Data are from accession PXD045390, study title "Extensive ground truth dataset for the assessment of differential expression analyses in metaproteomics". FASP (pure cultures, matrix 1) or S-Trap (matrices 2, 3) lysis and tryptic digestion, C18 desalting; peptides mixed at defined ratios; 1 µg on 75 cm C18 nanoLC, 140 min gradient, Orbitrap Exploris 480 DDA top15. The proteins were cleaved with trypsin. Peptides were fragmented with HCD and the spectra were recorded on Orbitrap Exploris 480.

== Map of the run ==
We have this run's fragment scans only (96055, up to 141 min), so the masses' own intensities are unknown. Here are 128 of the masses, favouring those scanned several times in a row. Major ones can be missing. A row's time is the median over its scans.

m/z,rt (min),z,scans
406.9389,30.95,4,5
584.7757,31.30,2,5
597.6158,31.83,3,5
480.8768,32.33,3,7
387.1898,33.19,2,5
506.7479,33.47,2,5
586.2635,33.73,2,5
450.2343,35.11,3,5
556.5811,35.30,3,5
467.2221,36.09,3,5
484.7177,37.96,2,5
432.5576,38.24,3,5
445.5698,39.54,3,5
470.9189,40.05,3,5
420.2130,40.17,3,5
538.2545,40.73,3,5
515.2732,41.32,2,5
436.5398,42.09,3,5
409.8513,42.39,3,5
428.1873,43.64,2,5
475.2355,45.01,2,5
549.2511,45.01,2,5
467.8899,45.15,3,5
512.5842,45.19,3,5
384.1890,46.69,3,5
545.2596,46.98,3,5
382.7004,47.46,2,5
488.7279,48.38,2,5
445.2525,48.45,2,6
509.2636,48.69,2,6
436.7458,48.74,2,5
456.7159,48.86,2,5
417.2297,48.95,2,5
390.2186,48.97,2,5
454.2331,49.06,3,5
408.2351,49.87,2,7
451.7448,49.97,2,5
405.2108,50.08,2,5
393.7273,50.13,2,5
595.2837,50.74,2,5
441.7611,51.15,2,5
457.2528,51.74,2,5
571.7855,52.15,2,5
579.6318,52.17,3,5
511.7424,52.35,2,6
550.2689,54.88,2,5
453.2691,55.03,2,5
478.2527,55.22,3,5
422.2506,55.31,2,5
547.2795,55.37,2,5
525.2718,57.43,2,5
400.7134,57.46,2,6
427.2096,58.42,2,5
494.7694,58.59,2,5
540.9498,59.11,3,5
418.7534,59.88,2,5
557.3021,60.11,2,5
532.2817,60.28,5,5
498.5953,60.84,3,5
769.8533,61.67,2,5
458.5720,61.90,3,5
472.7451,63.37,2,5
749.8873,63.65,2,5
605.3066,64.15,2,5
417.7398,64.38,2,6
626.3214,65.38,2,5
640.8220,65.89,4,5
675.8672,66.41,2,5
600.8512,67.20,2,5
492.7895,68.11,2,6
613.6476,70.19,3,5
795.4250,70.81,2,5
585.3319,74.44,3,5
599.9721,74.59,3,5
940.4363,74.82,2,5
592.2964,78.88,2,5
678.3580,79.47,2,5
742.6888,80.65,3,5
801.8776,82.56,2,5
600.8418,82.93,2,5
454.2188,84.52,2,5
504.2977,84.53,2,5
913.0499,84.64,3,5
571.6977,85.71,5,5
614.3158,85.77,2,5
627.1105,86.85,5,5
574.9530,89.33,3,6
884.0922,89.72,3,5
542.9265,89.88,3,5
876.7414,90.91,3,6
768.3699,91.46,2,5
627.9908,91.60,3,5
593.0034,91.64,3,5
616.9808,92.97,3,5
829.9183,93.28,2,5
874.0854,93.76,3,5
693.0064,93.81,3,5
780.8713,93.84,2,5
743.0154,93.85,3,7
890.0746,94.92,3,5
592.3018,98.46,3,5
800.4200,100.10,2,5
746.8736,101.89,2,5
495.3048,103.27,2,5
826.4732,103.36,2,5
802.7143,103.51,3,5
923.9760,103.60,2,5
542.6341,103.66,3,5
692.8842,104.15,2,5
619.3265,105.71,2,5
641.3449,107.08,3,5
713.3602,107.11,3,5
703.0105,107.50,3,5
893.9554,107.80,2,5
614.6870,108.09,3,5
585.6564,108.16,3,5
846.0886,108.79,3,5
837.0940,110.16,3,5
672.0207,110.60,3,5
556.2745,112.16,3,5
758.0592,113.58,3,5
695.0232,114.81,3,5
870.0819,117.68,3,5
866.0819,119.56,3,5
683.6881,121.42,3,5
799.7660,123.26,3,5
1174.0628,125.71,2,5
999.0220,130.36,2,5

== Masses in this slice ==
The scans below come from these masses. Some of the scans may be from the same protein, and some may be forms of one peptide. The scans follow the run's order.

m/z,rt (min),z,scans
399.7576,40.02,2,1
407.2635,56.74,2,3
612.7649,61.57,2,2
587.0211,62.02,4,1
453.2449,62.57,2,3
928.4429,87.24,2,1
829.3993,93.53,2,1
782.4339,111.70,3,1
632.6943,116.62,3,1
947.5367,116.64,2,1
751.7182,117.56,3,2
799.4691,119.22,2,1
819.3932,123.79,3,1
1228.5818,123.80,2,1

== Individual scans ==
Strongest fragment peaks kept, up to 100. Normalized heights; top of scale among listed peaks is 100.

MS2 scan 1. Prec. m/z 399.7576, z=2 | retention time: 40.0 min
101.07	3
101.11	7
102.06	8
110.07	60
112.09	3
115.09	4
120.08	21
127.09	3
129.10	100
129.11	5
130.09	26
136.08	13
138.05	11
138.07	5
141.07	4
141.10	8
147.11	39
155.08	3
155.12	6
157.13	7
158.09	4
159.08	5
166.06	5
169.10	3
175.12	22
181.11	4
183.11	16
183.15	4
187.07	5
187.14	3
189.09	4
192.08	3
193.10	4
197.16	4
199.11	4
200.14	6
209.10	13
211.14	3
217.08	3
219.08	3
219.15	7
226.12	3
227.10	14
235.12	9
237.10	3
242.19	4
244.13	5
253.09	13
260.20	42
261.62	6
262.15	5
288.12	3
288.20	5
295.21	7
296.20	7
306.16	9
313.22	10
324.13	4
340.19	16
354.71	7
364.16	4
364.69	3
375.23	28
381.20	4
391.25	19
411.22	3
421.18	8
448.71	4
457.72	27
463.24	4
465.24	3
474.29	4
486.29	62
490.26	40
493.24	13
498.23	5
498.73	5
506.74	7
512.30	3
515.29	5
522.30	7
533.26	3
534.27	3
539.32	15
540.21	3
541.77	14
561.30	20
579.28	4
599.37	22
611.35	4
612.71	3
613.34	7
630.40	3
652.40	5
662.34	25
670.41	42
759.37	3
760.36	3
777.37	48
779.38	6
Assigned peaks:
y1: 147.11
y2: 260.20
y4: 486.29
y5: 599.37
y6: 670.41
b2: 200.14
b3: 313.22
b5: 539.32
b6: 652.40
y1-18: 129.10
y1-17: 130.09
y2-18: 242.19
b2-17: 183.11
b3-18: 295.21
b3-17: 296.20
b5-17: 522.30
a1: 101.11
parent-17^2: 391.25
int. IPE: 340.19
int. AIPE: 411.22
E immonium: 102.06
Plausible peptides: {"KAIPELK": 0.98}
Probable co-eluting peptide: LPAHDTADSIR/3 at m/z 399.21, with y1 175.12, b2 211.14, y2 288.20, y3 375.23, y4 490.26, y5 561.30, y6 662.34, y7 777.37

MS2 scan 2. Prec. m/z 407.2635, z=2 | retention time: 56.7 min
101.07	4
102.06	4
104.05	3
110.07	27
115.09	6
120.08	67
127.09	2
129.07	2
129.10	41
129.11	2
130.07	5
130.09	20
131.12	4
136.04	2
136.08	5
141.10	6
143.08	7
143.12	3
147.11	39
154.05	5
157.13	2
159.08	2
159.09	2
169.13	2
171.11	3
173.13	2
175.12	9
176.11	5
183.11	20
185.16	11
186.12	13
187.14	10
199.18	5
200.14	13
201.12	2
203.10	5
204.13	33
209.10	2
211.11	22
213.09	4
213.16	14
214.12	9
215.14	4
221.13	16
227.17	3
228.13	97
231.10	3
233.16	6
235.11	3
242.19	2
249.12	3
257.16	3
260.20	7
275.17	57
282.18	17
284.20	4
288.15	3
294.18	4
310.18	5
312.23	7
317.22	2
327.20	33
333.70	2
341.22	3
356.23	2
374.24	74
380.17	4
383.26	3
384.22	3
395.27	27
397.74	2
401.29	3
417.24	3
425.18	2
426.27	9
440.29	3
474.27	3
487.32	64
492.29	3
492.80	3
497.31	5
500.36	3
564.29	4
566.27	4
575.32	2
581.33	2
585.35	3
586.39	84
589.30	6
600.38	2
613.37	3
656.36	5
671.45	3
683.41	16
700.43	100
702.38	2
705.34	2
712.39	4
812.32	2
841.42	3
Assigned peaks:
y1: 147.11
y2: 204.13
y3: 275.17
y4: 374.24
y5: 487.32
y6: 586.39
y7: 700.43
b2: 228.13
b3: 327.20
b4: 440.29
y1-18: 129.10
y1-17: 130.09
y2-18: 186.12
y3-18: 257.16
y4-18: 356.23
y7-17: 683.41
b2-17: 211.11
b3-17: 310.18
a2: 200.14
int. AG-28: 101.07
int. AG: 129.07
int. VA-28: 143.12
int. VA: 171.11
int. VI-28: 185.16
int. VI: 213.16
int. NV: 214.12
int. IVA: 284.20
int. VIV: 312.23
int. IVAG: 341.22
int. VIVA: 383.26
int. NVIV: 426.27
Plausible peptides: {"INVIVAGK": 0.99}

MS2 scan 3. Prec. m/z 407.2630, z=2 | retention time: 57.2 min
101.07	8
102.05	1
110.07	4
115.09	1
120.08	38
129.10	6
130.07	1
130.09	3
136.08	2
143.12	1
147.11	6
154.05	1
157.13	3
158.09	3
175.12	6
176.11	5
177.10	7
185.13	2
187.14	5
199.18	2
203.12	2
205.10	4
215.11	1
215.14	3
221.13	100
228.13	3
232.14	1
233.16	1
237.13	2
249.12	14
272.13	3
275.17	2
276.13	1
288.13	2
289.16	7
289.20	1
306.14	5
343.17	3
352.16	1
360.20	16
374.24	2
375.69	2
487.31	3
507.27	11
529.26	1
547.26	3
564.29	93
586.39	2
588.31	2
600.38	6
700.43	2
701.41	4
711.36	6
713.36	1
The same precursor as scan 2 and at about the same time. Recurring here: scan 2's b2, y1, y3, y4, y6 and y7.
Assigned peaks:
y1: 147.11
y3: 275.17
y4: 374.24
y6: 586.39
y7: 700.43
b2: 228.13
y1-18: 129.10
y1-17: 130.09
Plausible peptides: {"INVIVAGK": 0.90}

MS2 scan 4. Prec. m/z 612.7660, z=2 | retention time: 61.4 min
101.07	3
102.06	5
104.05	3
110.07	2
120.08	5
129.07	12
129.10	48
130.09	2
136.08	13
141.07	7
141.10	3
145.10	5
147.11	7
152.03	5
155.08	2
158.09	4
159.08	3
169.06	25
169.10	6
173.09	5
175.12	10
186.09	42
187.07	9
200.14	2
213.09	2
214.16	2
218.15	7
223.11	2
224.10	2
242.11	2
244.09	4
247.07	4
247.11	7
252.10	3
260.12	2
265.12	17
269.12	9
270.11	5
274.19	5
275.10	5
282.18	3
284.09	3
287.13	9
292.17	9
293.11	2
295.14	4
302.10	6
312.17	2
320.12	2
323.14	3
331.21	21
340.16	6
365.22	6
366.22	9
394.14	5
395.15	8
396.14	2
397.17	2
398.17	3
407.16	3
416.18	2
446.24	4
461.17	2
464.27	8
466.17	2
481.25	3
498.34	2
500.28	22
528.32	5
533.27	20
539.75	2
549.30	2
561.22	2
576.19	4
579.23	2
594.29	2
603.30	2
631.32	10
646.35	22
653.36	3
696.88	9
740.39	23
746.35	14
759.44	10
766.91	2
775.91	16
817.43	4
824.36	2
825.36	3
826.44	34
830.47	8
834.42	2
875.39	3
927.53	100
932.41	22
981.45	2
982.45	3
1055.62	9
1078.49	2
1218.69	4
Assigned peaks:
y1: 175.12
y2: 274.19
y4: 500.28
y5: 631.32
y6: 746.35
y7: 875.39
y8: 932.41
b2: 293.11
y1-17: 158.09
b2-18: 275.10
b4-18: 461.17
b5-18: 576.19
a1: 102.06
a2: 265.12
M immonium: 104.05
Y immonium: 136.08
Plausible peptides: {"EYGEDMPEVR": 0.99}

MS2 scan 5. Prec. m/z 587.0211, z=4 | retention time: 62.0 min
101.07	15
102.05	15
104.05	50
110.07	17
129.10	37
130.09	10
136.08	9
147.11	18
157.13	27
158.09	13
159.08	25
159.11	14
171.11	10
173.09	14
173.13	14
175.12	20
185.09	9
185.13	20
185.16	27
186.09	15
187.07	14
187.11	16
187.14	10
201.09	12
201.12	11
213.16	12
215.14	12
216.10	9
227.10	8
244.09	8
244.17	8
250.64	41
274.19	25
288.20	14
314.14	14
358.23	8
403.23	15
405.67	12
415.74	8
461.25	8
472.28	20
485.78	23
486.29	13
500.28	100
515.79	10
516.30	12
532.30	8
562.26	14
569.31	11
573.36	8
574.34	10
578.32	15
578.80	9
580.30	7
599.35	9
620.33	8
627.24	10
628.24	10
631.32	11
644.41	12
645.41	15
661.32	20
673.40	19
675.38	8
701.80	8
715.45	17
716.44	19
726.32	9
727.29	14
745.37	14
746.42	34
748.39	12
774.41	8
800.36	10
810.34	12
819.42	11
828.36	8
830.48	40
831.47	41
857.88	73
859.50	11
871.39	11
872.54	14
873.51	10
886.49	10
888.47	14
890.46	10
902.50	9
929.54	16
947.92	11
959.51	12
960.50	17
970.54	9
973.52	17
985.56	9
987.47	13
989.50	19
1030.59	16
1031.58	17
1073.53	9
Compared with scan 4, this peptide measures about 1120.54 Da heavier. The peaks in common include that scan's y1, y2, y4 and y5.
Assigned peaks:
y1: 175.12
y2: 274.19
y3: 403.23
y4: 500.28
y4^2: 250.64
y5: 631.32
y15^2: 947.92
b2: 185.13
b13^2: 800.36
b14^2: 857.88
y1-17: 158.09
a2: 157.13
E immonium: 102.05
M immonium: 104.05
H immonium: 110.07
Y immonium: 136.08
Plausible peptides: {"LAEHHDYVREYGEDMPEVR": 0.90}

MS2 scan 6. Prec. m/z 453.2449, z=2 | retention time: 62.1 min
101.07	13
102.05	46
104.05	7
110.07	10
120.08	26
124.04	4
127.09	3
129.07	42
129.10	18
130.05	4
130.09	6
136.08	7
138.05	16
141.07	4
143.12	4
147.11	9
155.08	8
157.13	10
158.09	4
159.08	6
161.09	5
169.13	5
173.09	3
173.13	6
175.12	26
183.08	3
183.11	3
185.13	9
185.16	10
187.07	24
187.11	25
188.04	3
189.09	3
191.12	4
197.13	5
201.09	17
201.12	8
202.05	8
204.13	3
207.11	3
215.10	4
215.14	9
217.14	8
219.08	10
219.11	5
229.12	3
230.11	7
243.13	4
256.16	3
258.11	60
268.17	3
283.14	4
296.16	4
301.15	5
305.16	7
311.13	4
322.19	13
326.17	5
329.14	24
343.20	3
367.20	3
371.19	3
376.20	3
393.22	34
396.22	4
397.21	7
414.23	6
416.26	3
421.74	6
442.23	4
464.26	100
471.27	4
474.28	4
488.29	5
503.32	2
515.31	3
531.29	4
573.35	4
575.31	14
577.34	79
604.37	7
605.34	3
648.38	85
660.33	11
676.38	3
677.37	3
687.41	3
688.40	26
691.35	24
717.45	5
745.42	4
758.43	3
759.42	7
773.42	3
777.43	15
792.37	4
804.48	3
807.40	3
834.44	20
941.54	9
Assigned peaks:
y1: 175.12
y2: 322.19
y3: 393.22
y4: 464.26
y5: 577.34
y6: 648.38
y7: 777.43
y8: 834.44
b2: 129.07
b3: 258.11
b4: 329.14
b5: 442.23
y1-17: 158.09
y2-17: 305.16
y3-17: 376.20
y7-18: 759.42
b4-18: 311.13
a2: 101.07
a3: 230.11
a4: 301.15
a5: 414.23
int. AL-28: 157.13
int. GE-28: 159.08
int. EA-28: 173.09
int. EA-18: 183.08
int. AL: 185.13
int. GE: 187.07
int. AF-28: 191.12
int. EA: 201.09
int. AF: 219.11
int. ALA: 256.16
int. GEAL: 371.19
E immonium: 102.05
F immonium: 120.08
Plausible peptides: {"AGEALAAFR": 0.99}

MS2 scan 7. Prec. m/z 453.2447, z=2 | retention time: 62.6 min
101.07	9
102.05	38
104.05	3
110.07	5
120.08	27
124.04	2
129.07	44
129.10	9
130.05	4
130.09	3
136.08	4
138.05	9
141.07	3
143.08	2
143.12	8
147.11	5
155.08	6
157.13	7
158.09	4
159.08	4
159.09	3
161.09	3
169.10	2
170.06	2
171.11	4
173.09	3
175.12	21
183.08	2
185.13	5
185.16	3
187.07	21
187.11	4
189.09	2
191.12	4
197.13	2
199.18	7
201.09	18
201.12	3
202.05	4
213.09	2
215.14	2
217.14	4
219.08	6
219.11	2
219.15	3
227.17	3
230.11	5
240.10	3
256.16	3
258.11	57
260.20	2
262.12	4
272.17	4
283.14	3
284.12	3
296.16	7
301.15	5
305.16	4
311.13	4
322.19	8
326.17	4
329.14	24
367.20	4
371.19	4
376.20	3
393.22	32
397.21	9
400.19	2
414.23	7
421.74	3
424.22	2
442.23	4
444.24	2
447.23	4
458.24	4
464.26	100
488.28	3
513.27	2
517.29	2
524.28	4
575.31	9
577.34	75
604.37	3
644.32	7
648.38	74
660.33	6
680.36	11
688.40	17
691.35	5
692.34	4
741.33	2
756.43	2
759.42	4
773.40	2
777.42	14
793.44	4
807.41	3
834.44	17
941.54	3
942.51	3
Same precursor as scan 6 and at about the same time. The peaks in common include that scan's y1, y2, y3, y4, y5, y6, y7 and y8.
Assigned peaks:
y1: 175.12
y2: 322.19
y3: 393.22
y4: 464.26
y5: 577.34
y6: 648.38
y7: 777.42
y8: 834.44
b2: 129.07
b3: 258.11
b4: 329.14
b5: 442.23
b6: 513.27
y1-17: 158.09
y2-17: 305.16
y3-17: 376.20
y4-17: 447.23
y7-18: 759.42
b3-18: 240.10
b4-18: 311.13
b5-18: 424.22
a2: 101.07
a3: 230.11
a4: 301.15
a5: 414.23
parent-18^2: 444.24
int. AA: 143.08
int. AL-28: 157.13
int. GE-28: 159.08
int. EA-28: 173.09
int. EA-18: 183.08
int. AL: 185.13
int. GE: 187.07
int. AF-28: 191.12
int. EA: 201.09
int. AF: 219.11
int. ALA: 256.16
int. GEAL: 371.19
E immonium: 102.05
F immonium: 120.08
Plausible peptides: {"AGEALAAFR": 0.99}

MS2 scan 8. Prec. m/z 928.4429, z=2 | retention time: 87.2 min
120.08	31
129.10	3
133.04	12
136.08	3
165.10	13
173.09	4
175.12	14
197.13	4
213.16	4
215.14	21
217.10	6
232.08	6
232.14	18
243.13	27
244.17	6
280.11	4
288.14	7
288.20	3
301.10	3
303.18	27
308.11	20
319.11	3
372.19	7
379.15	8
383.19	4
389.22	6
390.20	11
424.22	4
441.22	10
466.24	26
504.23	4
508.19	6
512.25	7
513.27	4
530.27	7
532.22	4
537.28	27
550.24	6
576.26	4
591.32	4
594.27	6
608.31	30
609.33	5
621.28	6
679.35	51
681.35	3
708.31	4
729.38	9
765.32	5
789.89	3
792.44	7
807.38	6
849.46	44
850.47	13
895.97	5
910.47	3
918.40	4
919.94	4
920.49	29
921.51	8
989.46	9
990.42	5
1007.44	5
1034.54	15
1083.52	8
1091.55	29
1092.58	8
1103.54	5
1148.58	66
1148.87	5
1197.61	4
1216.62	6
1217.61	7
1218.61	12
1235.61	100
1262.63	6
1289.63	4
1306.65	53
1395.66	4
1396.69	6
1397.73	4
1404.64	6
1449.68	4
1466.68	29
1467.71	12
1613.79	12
Assigned peaks:
y1: 175.12
y2: 232.14
y3: 303.18
y4: 466.24
y5: 537.28
y6: 608.31
y7: 679.35
y8: 792.44
y9: 849.46
y10: 920.49
y11: 1034.54
y12: 1091.55
y13: 1148.58
y14: 1235.61
y15: 1306.65
y16: 1466.68
y17^2: 807.38
b2: 243.13
b3: 390.20
b4: 550.24
b5: 621.28
b6: 708.31
b7: 765.32
b10: 1007.44
y14-18: 1217.61
y14-17: 1218.61
y15-17: 1289.63
b3-18: 372.19
b4-18: 532.22
a2: 215.14
parent-17^2: 919.94
int. C[Carbamidomethyl]A: 232.08
int. FC[Carbamidomethyl]-28: 280.11
int. C[Carbamidomethyl]AS-18: 301.10
int. FC[Carbamidomethyl]: 308.11
int. C[Carbamidomethyl]AS: 319.11
int. FC[Carbamidomethyl]A: 379.15
F immonium: 120.08
C(cam) immonium: 133.04
Y immonium: 136.08
Plausible peptides: {"EIFC[Carbamidomethyl]ASGGNAGIAAAYAGR": 0.99}

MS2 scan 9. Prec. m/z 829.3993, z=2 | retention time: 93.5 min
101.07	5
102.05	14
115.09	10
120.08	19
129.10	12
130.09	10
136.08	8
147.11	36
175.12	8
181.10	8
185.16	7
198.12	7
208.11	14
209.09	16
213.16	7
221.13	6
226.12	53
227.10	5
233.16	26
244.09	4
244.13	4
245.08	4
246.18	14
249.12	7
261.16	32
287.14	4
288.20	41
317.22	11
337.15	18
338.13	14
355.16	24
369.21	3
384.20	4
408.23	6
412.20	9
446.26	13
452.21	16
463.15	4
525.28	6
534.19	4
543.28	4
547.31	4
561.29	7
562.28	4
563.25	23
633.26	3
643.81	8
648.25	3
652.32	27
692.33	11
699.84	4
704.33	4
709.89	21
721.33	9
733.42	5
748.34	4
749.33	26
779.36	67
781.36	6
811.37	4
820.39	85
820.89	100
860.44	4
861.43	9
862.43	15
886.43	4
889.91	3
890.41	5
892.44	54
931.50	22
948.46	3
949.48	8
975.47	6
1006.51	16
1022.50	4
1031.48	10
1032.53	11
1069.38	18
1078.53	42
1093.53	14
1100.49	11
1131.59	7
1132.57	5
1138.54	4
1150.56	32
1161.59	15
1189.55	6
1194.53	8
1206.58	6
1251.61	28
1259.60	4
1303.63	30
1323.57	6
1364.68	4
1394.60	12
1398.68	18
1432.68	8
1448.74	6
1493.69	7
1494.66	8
Assigned peaks:
y1: 147.11
y2: 246.18
y3: 317.22
y4: 446.26
y5: 561.29
y6: 692.33
y7: 779.36
y8: 892.44
y9: 1078.53
y10: 1206.58
y11: 1303.63
y11^2: 652.32
y12: 1432.68
b2: 226.12
b3: 355.16
b4: 452.21
y1-18: 129.10
y1-17: 130.09
y5-18: 543.28
y10-17: 1189.55
y11-17^2: 643.81
b2-18: 208.11
b2-17: 209.09
b3-18: 337.15
b3-17: 338.13
b5-17: 563.25
b6-18: 748.34
b6-17: 749.33
b7-18: 861.43
b8-18: 948.46
b10-18: 1194.53
b11-18: 1323.57
b12-18: 1394.60
b13-17: 1494.66
a1: 101.07
a2: 198.12
parent-18^2: 820.39
int. DE: 245.08
int. PQW: 412.20
int. SMDE: 463.15
E immonium: 102.05
parent-18^2 iso1: 820.89
Plausible peptides: {"QPEPQWLSMDEAVK": 0.99}
Probable co-eluting peptide: IFFTGSGSESVDTALK/2 at m/z 829.92, with b2 261.16, b3 408.23, y5 547.31, y10 1006.51, y11 1093.53, y12 1150.56, y13 1251.61, y14 1398.68

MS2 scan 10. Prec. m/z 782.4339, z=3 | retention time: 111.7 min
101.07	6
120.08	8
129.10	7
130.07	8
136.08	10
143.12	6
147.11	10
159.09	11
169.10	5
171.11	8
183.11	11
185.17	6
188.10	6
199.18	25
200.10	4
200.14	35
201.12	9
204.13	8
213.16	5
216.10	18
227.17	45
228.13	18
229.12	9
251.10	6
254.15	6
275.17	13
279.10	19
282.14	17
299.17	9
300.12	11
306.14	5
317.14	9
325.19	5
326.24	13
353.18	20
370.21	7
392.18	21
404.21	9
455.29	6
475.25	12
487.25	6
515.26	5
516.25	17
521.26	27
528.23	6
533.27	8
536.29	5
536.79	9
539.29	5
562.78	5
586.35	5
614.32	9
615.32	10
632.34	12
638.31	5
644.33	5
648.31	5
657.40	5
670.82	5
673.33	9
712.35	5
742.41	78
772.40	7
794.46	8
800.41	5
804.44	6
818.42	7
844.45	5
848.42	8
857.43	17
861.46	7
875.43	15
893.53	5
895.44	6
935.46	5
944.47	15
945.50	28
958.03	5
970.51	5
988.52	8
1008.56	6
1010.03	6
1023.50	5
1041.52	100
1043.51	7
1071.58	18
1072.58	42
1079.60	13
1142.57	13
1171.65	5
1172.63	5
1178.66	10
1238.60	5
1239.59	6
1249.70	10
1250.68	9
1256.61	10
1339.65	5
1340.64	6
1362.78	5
Assigned peaks:
y6: 657.40
y7: 794.46
y8: 893.53
y9: 1008.56
y10: 1079.60
y11: 1178.66
y12: 1249.70
y13: 1362.78
y17^2: 861.46
y19^2: 945.50
y20^2: 1010.03
b2: 227.17
b3: 326.24
b4: 455.29
b17^2: 844.45
a2: 199.18
parent^2: 1172.63
Q immonium: 101.07
Plausible peptides: {"ILVEPAC[Carbamidomethyl]GAALAVADVHAGLLQR via the M+1 peak": 0.99}

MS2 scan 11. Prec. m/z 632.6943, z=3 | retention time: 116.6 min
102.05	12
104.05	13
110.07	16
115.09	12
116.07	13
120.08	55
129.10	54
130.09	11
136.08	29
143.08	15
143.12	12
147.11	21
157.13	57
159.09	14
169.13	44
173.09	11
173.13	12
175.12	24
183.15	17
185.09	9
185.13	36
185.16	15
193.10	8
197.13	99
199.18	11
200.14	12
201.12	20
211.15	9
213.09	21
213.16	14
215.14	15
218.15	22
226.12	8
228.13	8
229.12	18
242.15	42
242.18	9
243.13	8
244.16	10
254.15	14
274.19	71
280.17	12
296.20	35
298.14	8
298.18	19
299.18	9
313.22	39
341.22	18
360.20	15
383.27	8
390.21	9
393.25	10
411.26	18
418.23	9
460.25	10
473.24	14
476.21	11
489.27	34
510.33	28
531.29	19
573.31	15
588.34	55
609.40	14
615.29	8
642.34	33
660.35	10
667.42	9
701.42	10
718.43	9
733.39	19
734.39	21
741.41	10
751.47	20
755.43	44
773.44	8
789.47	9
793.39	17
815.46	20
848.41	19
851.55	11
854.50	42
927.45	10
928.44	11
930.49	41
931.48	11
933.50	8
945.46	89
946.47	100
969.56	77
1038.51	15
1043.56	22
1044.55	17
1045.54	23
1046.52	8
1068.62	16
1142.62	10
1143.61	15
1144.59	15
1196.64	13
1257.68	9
Assigned peaks:
y1: 175.12
y2: 274.19
y4: 460.25
y5: 531.29
y7: 733.39
y8: 848.41
y9: 945.46
y9^2: 473.24
y10: 1044.55
y11: 1143.61
b2: 185.13
b3: 242.15
b4: 341.22
b8: 751.47
y9-18: 927.45
y9-17: 928.44
a2: 157.13
a4: 313.22
int. GVP: 254.15
int. PVT-18: 280.17
int. VPV: 296.20
int. PVT: 298.18
int. PVTI: 411.26
int. PVTIVV: 609.40
y7 iso1: 734.39
y9 iso1: 946.47
Plausible peptides: {"ALGVPVTIVVPDTTAADVR via the M+2 peak": 0.99}

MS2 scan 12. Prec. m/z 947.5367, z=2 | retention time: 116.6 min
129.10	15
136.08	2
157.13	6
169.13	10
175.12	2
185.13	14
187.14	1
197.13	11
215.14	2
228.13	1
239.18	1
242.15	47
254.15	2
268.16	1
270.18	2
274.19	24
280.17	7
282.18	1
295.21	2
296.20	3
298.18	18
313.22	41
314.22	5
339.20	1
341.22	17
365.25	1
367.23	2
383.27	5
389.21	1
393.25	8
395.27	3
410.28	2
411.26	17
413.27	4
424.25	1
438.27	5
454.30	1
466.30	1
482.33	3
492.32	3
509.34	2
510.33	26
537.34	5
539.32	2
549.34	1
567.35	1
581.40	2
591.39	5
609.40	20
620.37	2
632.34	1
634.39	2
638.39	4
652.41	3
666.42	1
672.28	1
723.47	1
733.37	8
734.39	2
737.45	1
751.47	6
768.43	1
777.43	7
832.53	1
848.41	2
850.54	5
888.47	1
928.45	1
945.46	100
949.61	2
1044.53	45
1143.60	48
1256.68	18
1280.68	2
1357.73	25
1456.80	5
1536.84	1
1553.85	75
Assigned peaks:
y1: 175.12
y2: 274.19
y3: 389.21
y6: 632.34
y8: 848.41
y9: 945.46
y10: 1044.53
y11: 1143.60
y12: 1256.68
y13: 1357.73
y14: 1456.80
y15: 1553.85
y15^2: 777.43
b2: 185.13
b3: 242.15
b4: 341.22
b5: 438.27
b6: 537.34
b7: 638.39
b8: 751.47
b9: 850.54
b10: 949.61
y15-18^2: 768.43
b7-18: 620.37
b9-18: 832.53
a2: 157.13
a4: 313.22
a5: 410.28
a6: 509.34
a8: 723.47
int. VP-28: 169.13
int. TI-28: 187.14
int. VP: 197.13
int. TI: 215.14
int. GVP: 254.15
int. LGV: 270.18
int. PVT-18: 280.17
int. VPV: 296.20
int. PVT: 298.18
int. PVTI: 411.26
int. VTIV: 413.27
int. PVTIV: 510.33
int. PVTIVV: 609.40
Plausible peptides: {"ALGVPVTIVVPDTTAADVR": 0.99}

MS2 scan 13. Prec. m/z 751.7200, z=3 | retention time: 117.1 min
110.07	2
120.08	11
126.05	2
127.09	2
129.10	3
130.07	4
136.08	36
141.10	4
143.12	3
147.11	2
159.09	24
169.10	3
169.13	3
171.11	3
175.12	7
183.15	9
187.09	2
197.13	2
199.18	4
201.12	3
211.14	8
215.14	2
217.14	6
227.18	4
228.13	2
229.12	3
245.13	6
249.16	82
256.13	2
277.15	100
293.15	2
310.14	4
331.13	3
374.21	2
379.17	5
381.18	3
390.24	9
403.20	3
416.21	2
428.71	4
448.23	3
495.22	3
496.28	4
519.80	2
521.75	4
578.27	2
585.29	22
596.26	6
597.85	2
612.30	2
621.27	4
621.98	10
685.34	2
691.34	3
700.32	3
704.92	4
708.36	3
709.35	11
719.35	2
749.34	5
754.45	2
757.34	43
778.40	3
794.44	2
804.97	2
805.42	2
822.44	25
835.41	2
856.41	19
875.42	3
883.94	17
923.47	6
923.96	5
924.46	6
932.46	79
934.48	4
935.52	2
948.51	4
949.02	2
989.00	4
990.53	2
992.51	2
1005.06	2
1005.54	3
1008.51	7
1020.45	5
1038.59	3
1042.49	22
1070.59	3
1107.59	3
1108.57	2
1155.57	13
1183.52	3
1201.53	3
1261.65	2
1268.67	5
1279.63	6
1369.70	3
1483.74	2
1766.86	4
Assigned peaks:
y1: 175.12
y3: 448.23
y4: 585.29
y4^2: 293.15
y5: 700.32
y6: 757.34
y6^2: 379.17
y7: 856.41
y7^2: 428.71
y8: 1042.49
y8^2: 521.75
y9: 1155.57
y11: 1369.70
y12: 1483.74
y14^2: 835.41
y15: 1766.86
y15^2: 883.94
y16^2: 932.46
y16^3: 621.98
y17^2: 989.00
b2: 277.15
b3: 390.24
y15-17^2: 875.42
a2: 249.16
int. TL-18: 197.13
int. LL-28: 199.18
int. TL: 215.14
int. LL: 227.18
int. PPD: 310.14
int. YLP: 374.21
int. PPDA: 381.18
int. PPDAN: 495.22
int. PPDANT: 596.26
H immonium: 110.07
Y immonium: 136.08
W immonium: 159.09
Plausible peptides: {"IYLPPDANTLLWVGDHC[Carbamidomethyl]LR": 0.99}
Probable co-eluting peptide: LPVTAVVDQFYGDVQAM[Oxidation]GGNR/3 at m/z 751.70, with b2 211.14, y4 403.20, y6 621.27, y7 749.34, y10 1020.45, b10 1070.59, y11 1183.52

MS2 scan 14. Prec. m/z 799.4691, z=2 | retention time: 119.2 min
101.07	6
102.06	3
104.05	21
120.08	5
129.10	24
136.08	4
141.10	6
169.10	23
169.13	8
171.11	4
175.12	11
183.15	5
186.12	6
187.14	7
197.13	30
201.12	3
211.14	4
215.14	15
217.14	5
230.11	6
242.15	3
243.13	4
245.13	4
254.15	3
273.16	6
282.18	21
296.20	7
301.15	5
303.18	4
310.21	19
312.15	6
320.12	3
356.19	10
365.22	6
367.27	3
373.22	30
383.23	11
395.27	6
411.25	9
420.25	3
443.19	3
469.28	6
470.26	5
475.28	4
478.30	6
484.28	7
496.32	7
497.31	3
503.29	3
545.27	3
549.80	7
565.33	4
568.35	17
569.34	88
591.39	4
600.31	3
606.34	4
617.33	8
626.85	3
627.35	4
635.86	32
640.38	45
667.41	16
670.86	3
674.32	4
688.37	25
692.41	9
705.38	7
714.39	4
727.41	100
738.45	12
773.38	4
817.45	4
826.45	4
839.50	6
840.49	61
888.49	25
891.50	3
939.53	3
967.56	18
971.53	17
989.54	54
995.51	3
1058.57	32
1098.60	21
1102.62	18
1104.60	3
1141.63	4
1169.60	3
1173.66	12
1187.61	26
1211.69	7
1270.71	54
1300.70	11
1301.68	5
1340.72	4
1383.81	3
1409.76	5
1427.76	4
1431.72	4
Assigned peaks:
y1: 175.12
y3: 303.18
y5: 503.29
y6: 617.33
y7: 688.37
y9: 888.49
y10: 989.54
y11: 1102.62
y12: 1173.66
y13: 1270.71
y13^2: 635.86
y14^2: 692.41
b2: 215.14
b5: 496.32
y6-17: 600.31
y10-18: 971.53
y13-18^2: 626.85
y13-17^2: 627.35
b2-18: 197.13
b3-18: 310.21
b5-18: 478.30
b6-18: 591.39
a2: 187.14
int. LGA: 242.15
int. LPA: 282.18
int. TLPA: 383.23
int. LPAI: 395.27
int. PAITS: 470.26
Plausible peptides: {"ITLPAITSIANSLGAR": 0.99}
Probable co-eluting peptide: SGKPVVVATQMLESMISAPVPTR/3 at m/z 800.10, with b3 273.16, y3 373.22, b5 469.28, b6 568.35, y5 569.34, y6 640.38, b7 667.41, y7 727.41, b8 738.45, b9 839.50, y8 840.49, b10 967.56, y10 1058.57, b11 1098.60, y11 1187.61, b12 1211.69, y12 1300.70, b13 1340.72, b14 1427.76

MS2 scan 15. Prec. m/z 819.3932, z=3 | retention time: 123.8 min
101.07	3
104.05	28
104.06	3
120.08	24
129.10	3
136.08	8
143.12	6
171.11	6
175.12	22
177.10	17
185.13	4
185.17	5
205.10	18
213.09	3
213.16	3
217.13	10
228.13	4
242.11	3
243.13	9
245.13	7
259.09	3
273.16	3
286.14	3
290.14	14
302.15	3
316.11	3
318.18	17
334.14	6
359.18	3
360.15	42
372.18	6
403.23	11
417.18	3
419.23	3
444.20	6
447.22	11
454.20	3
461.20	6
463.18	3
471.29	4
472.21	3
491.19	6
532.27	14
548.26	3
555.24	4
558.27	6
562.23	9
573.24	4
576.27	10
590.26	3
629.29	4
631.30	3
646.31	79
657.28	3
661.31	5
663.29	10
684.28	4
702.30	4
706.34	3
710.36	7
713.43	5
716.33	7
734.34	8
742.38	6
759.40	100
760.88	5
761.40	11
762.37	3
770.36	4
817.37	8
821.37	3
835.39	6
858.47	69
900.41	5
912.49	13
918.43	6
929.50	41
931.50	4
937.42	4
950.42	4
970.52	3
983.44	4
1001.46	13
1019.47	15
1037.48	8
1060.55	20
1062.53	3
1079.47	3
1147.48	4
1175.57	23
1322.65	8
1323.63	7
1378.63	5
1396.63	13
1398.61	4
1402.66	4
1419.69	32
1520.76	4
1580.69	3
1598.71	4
Assigned peaks:
y1: 175.12
y2: 290.14
y3: 403.23
y4: 532.27
y5: 646.31
y6: 759.40
y7: 858.47
y8: 929.50
y9: 1060.55
y10: 1175.57
y11: 1322.65
y12: 1419.69
y12^2: 710.36
y13: 1520.76
y13^2: 760.88
b2: 205.10
b3: 318.18
b4: 447.22
b5: 576.27
b7: 734.34
b8: 835.39
b10: 1037.48
b13: 1396.63
b15: 1598.71
y5-17: 629.29
y6-17: 742.38
y8-17: 912.49
y12-17: 1402.66
b7-18: 716.33
b8-18: 817.37
b9-18: 918.43
b10-18: 1019.47
b13-18: 1378.63
b15-18: 1580.69
a2: 177.10
a7: 706.34
int. AV-28: 143.12
int. AV: 171.11
int. VL-28: 185.17
int. VL: 213.16
int. PF-28: 217.13
int. LN: 228.13
int. IE: 243.13
int. PF: 245.13
int. EE: 259.09
int. MAV: 302.15
int. EEG: 316.11
int. PFD: 360.15
int. IEE: 372.18
int. TPFD: 461.20
int. PFDM: 491.19
M immonium: 104.05
F immonium: 120.08
Plausible peptides: {"GFIEEGTTTTPFDMAVLNELDR": 0.99}

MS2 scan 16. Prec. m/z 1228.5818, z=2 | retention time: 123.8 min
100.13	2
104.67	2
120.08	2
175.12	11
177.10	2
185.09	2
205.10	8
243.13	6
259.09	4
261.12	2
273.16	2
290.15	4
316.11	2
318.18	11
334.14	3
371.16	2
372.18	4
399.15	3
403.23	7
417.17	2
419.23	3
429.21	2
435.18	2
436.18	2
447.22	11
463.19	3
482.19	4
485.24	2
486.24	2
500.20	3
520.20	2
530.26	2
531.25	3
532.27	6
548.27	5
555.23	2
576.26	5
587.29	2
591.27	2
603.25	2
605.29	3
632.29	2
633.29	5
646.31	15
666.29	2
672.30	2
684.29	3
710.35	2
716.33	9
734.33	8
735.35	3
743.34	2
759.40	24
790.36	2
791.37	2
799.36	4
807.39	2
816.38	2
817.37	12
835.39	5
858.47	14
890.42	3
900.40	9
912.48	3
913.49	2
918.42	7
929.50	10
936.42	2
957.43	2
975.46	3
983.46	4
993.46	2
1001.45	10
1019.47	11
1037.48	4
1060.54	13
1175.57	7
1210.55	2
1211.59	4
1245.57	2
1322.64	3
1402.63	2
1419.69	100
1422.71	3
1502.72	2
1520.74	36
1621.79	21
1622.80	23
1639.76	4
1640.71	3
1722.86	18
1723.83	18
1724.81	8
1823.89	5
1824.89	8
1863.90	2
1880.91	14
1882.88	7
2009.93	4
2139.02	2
The same neutral mass as scan 15, in a different charge state and at about the same time. Shared peaks include that scan's y7, y8, y9, y10, y11, y12, y12^2 and y13.
Assigned peaks:
y1: 175.12
y2: 290.15
y3: 403.23
y4: 532.27
y5: 646.31
y6: 759.40
y7: 858.47
y8: 929.50
y9: 1060.54
y10: 1175.57
y11: 1322.64
y12: 1419.69
y12^2: 710.35
y13: 1520.74
y14: 1621.79
y15: 1722.86
y16: 1823.89
y17: 1880.91
y18: 2009.93
y19: 2139.02
b2: 205.10
b3: 318.18
b4: 447.22
b5: 576.26
b6: 633.29
b7: 734.33
b8: 835.39
b9: 936.42
b10: 1037.48
y8-17: 912.48
y13-18: 1502.72
y17-17: 1863.90
b4-18: 429.21
b7-18: 716.33
b8-18: 817.37
b9-18: 918.42
b10-18: 1019.47
a2: 177.10
a4: 419.23
a5: 548.27
a6: 605.29
a8: 807.39
int. IE: 243.13
int. EE: 259.09
int. EEG: 316.11
int. IEE: 372.18
F immonium: 120.08
y14 iso1: 1622.80
y16 iso1: 1824.89
Plausible peptides: {"GFIEEGTTTTPFDMAVLNELDR": 0.99}

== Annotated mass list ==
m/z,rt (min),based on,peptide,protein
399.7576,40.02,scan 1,KAIPELK,xfp
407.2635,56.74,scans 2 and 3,INVIVAGK,xfp
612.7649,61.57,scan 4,EYGEDMPEVR,xfp
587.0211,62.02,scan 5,LAEHHDYVREYGEDMPEVR,xfp
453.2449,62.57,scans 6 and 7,AGEALAAFR,xfp
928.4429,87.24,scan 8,EIFC[Carbamidomethyl]ASGGNAGIAAAYAGR,ilvA2
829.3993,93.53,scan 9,QPEPQWLSMDEAVK,xfp
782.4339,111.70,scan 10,ILVEPAC[Carbamidomethyl]GAALAVADVHAGLLQR via the M+1 peak,ilvA2
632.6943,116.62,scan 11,ALGVPVTIVVPDTTAADVR via the M+2 peak,ilvA2
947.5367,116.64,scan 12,ALGVPVTIVVPDTTAADVR,ilvA2
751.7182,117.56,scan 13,IYLPPDANTLLWVGDHC[Carbamidomethyl]LR,xfp
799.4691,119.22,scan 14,ITLPAITSIANSLGAR,ilvA2
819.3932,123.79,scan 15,GFIEEGTTTTPFDMAVLNELDR,xfp
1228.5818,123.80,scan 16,GFIEEGTTTTPFDMAVLNELDR,xfp

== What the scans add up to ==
- Scans 1, 2, 3, 4, 5, 6, 7, 9, 13, 15 and 16: 8 peptides of Probable phosphoketolase (xfp, Q1MCD9, Rhizobium johnstonii). These scans cover residues 559-577, 582-603, 648-654, 719-740, 758-766 and 769-787 of its 794 residues.
- Scans 8, 10, 11, 12 and 14: 4 peptides of L-serine ammonia-lyase (ilvA2, Q1MA51, Rhizobium johnstonii). These scans cover residues 61-98, 211-226 and 264-286 of its 313 residues.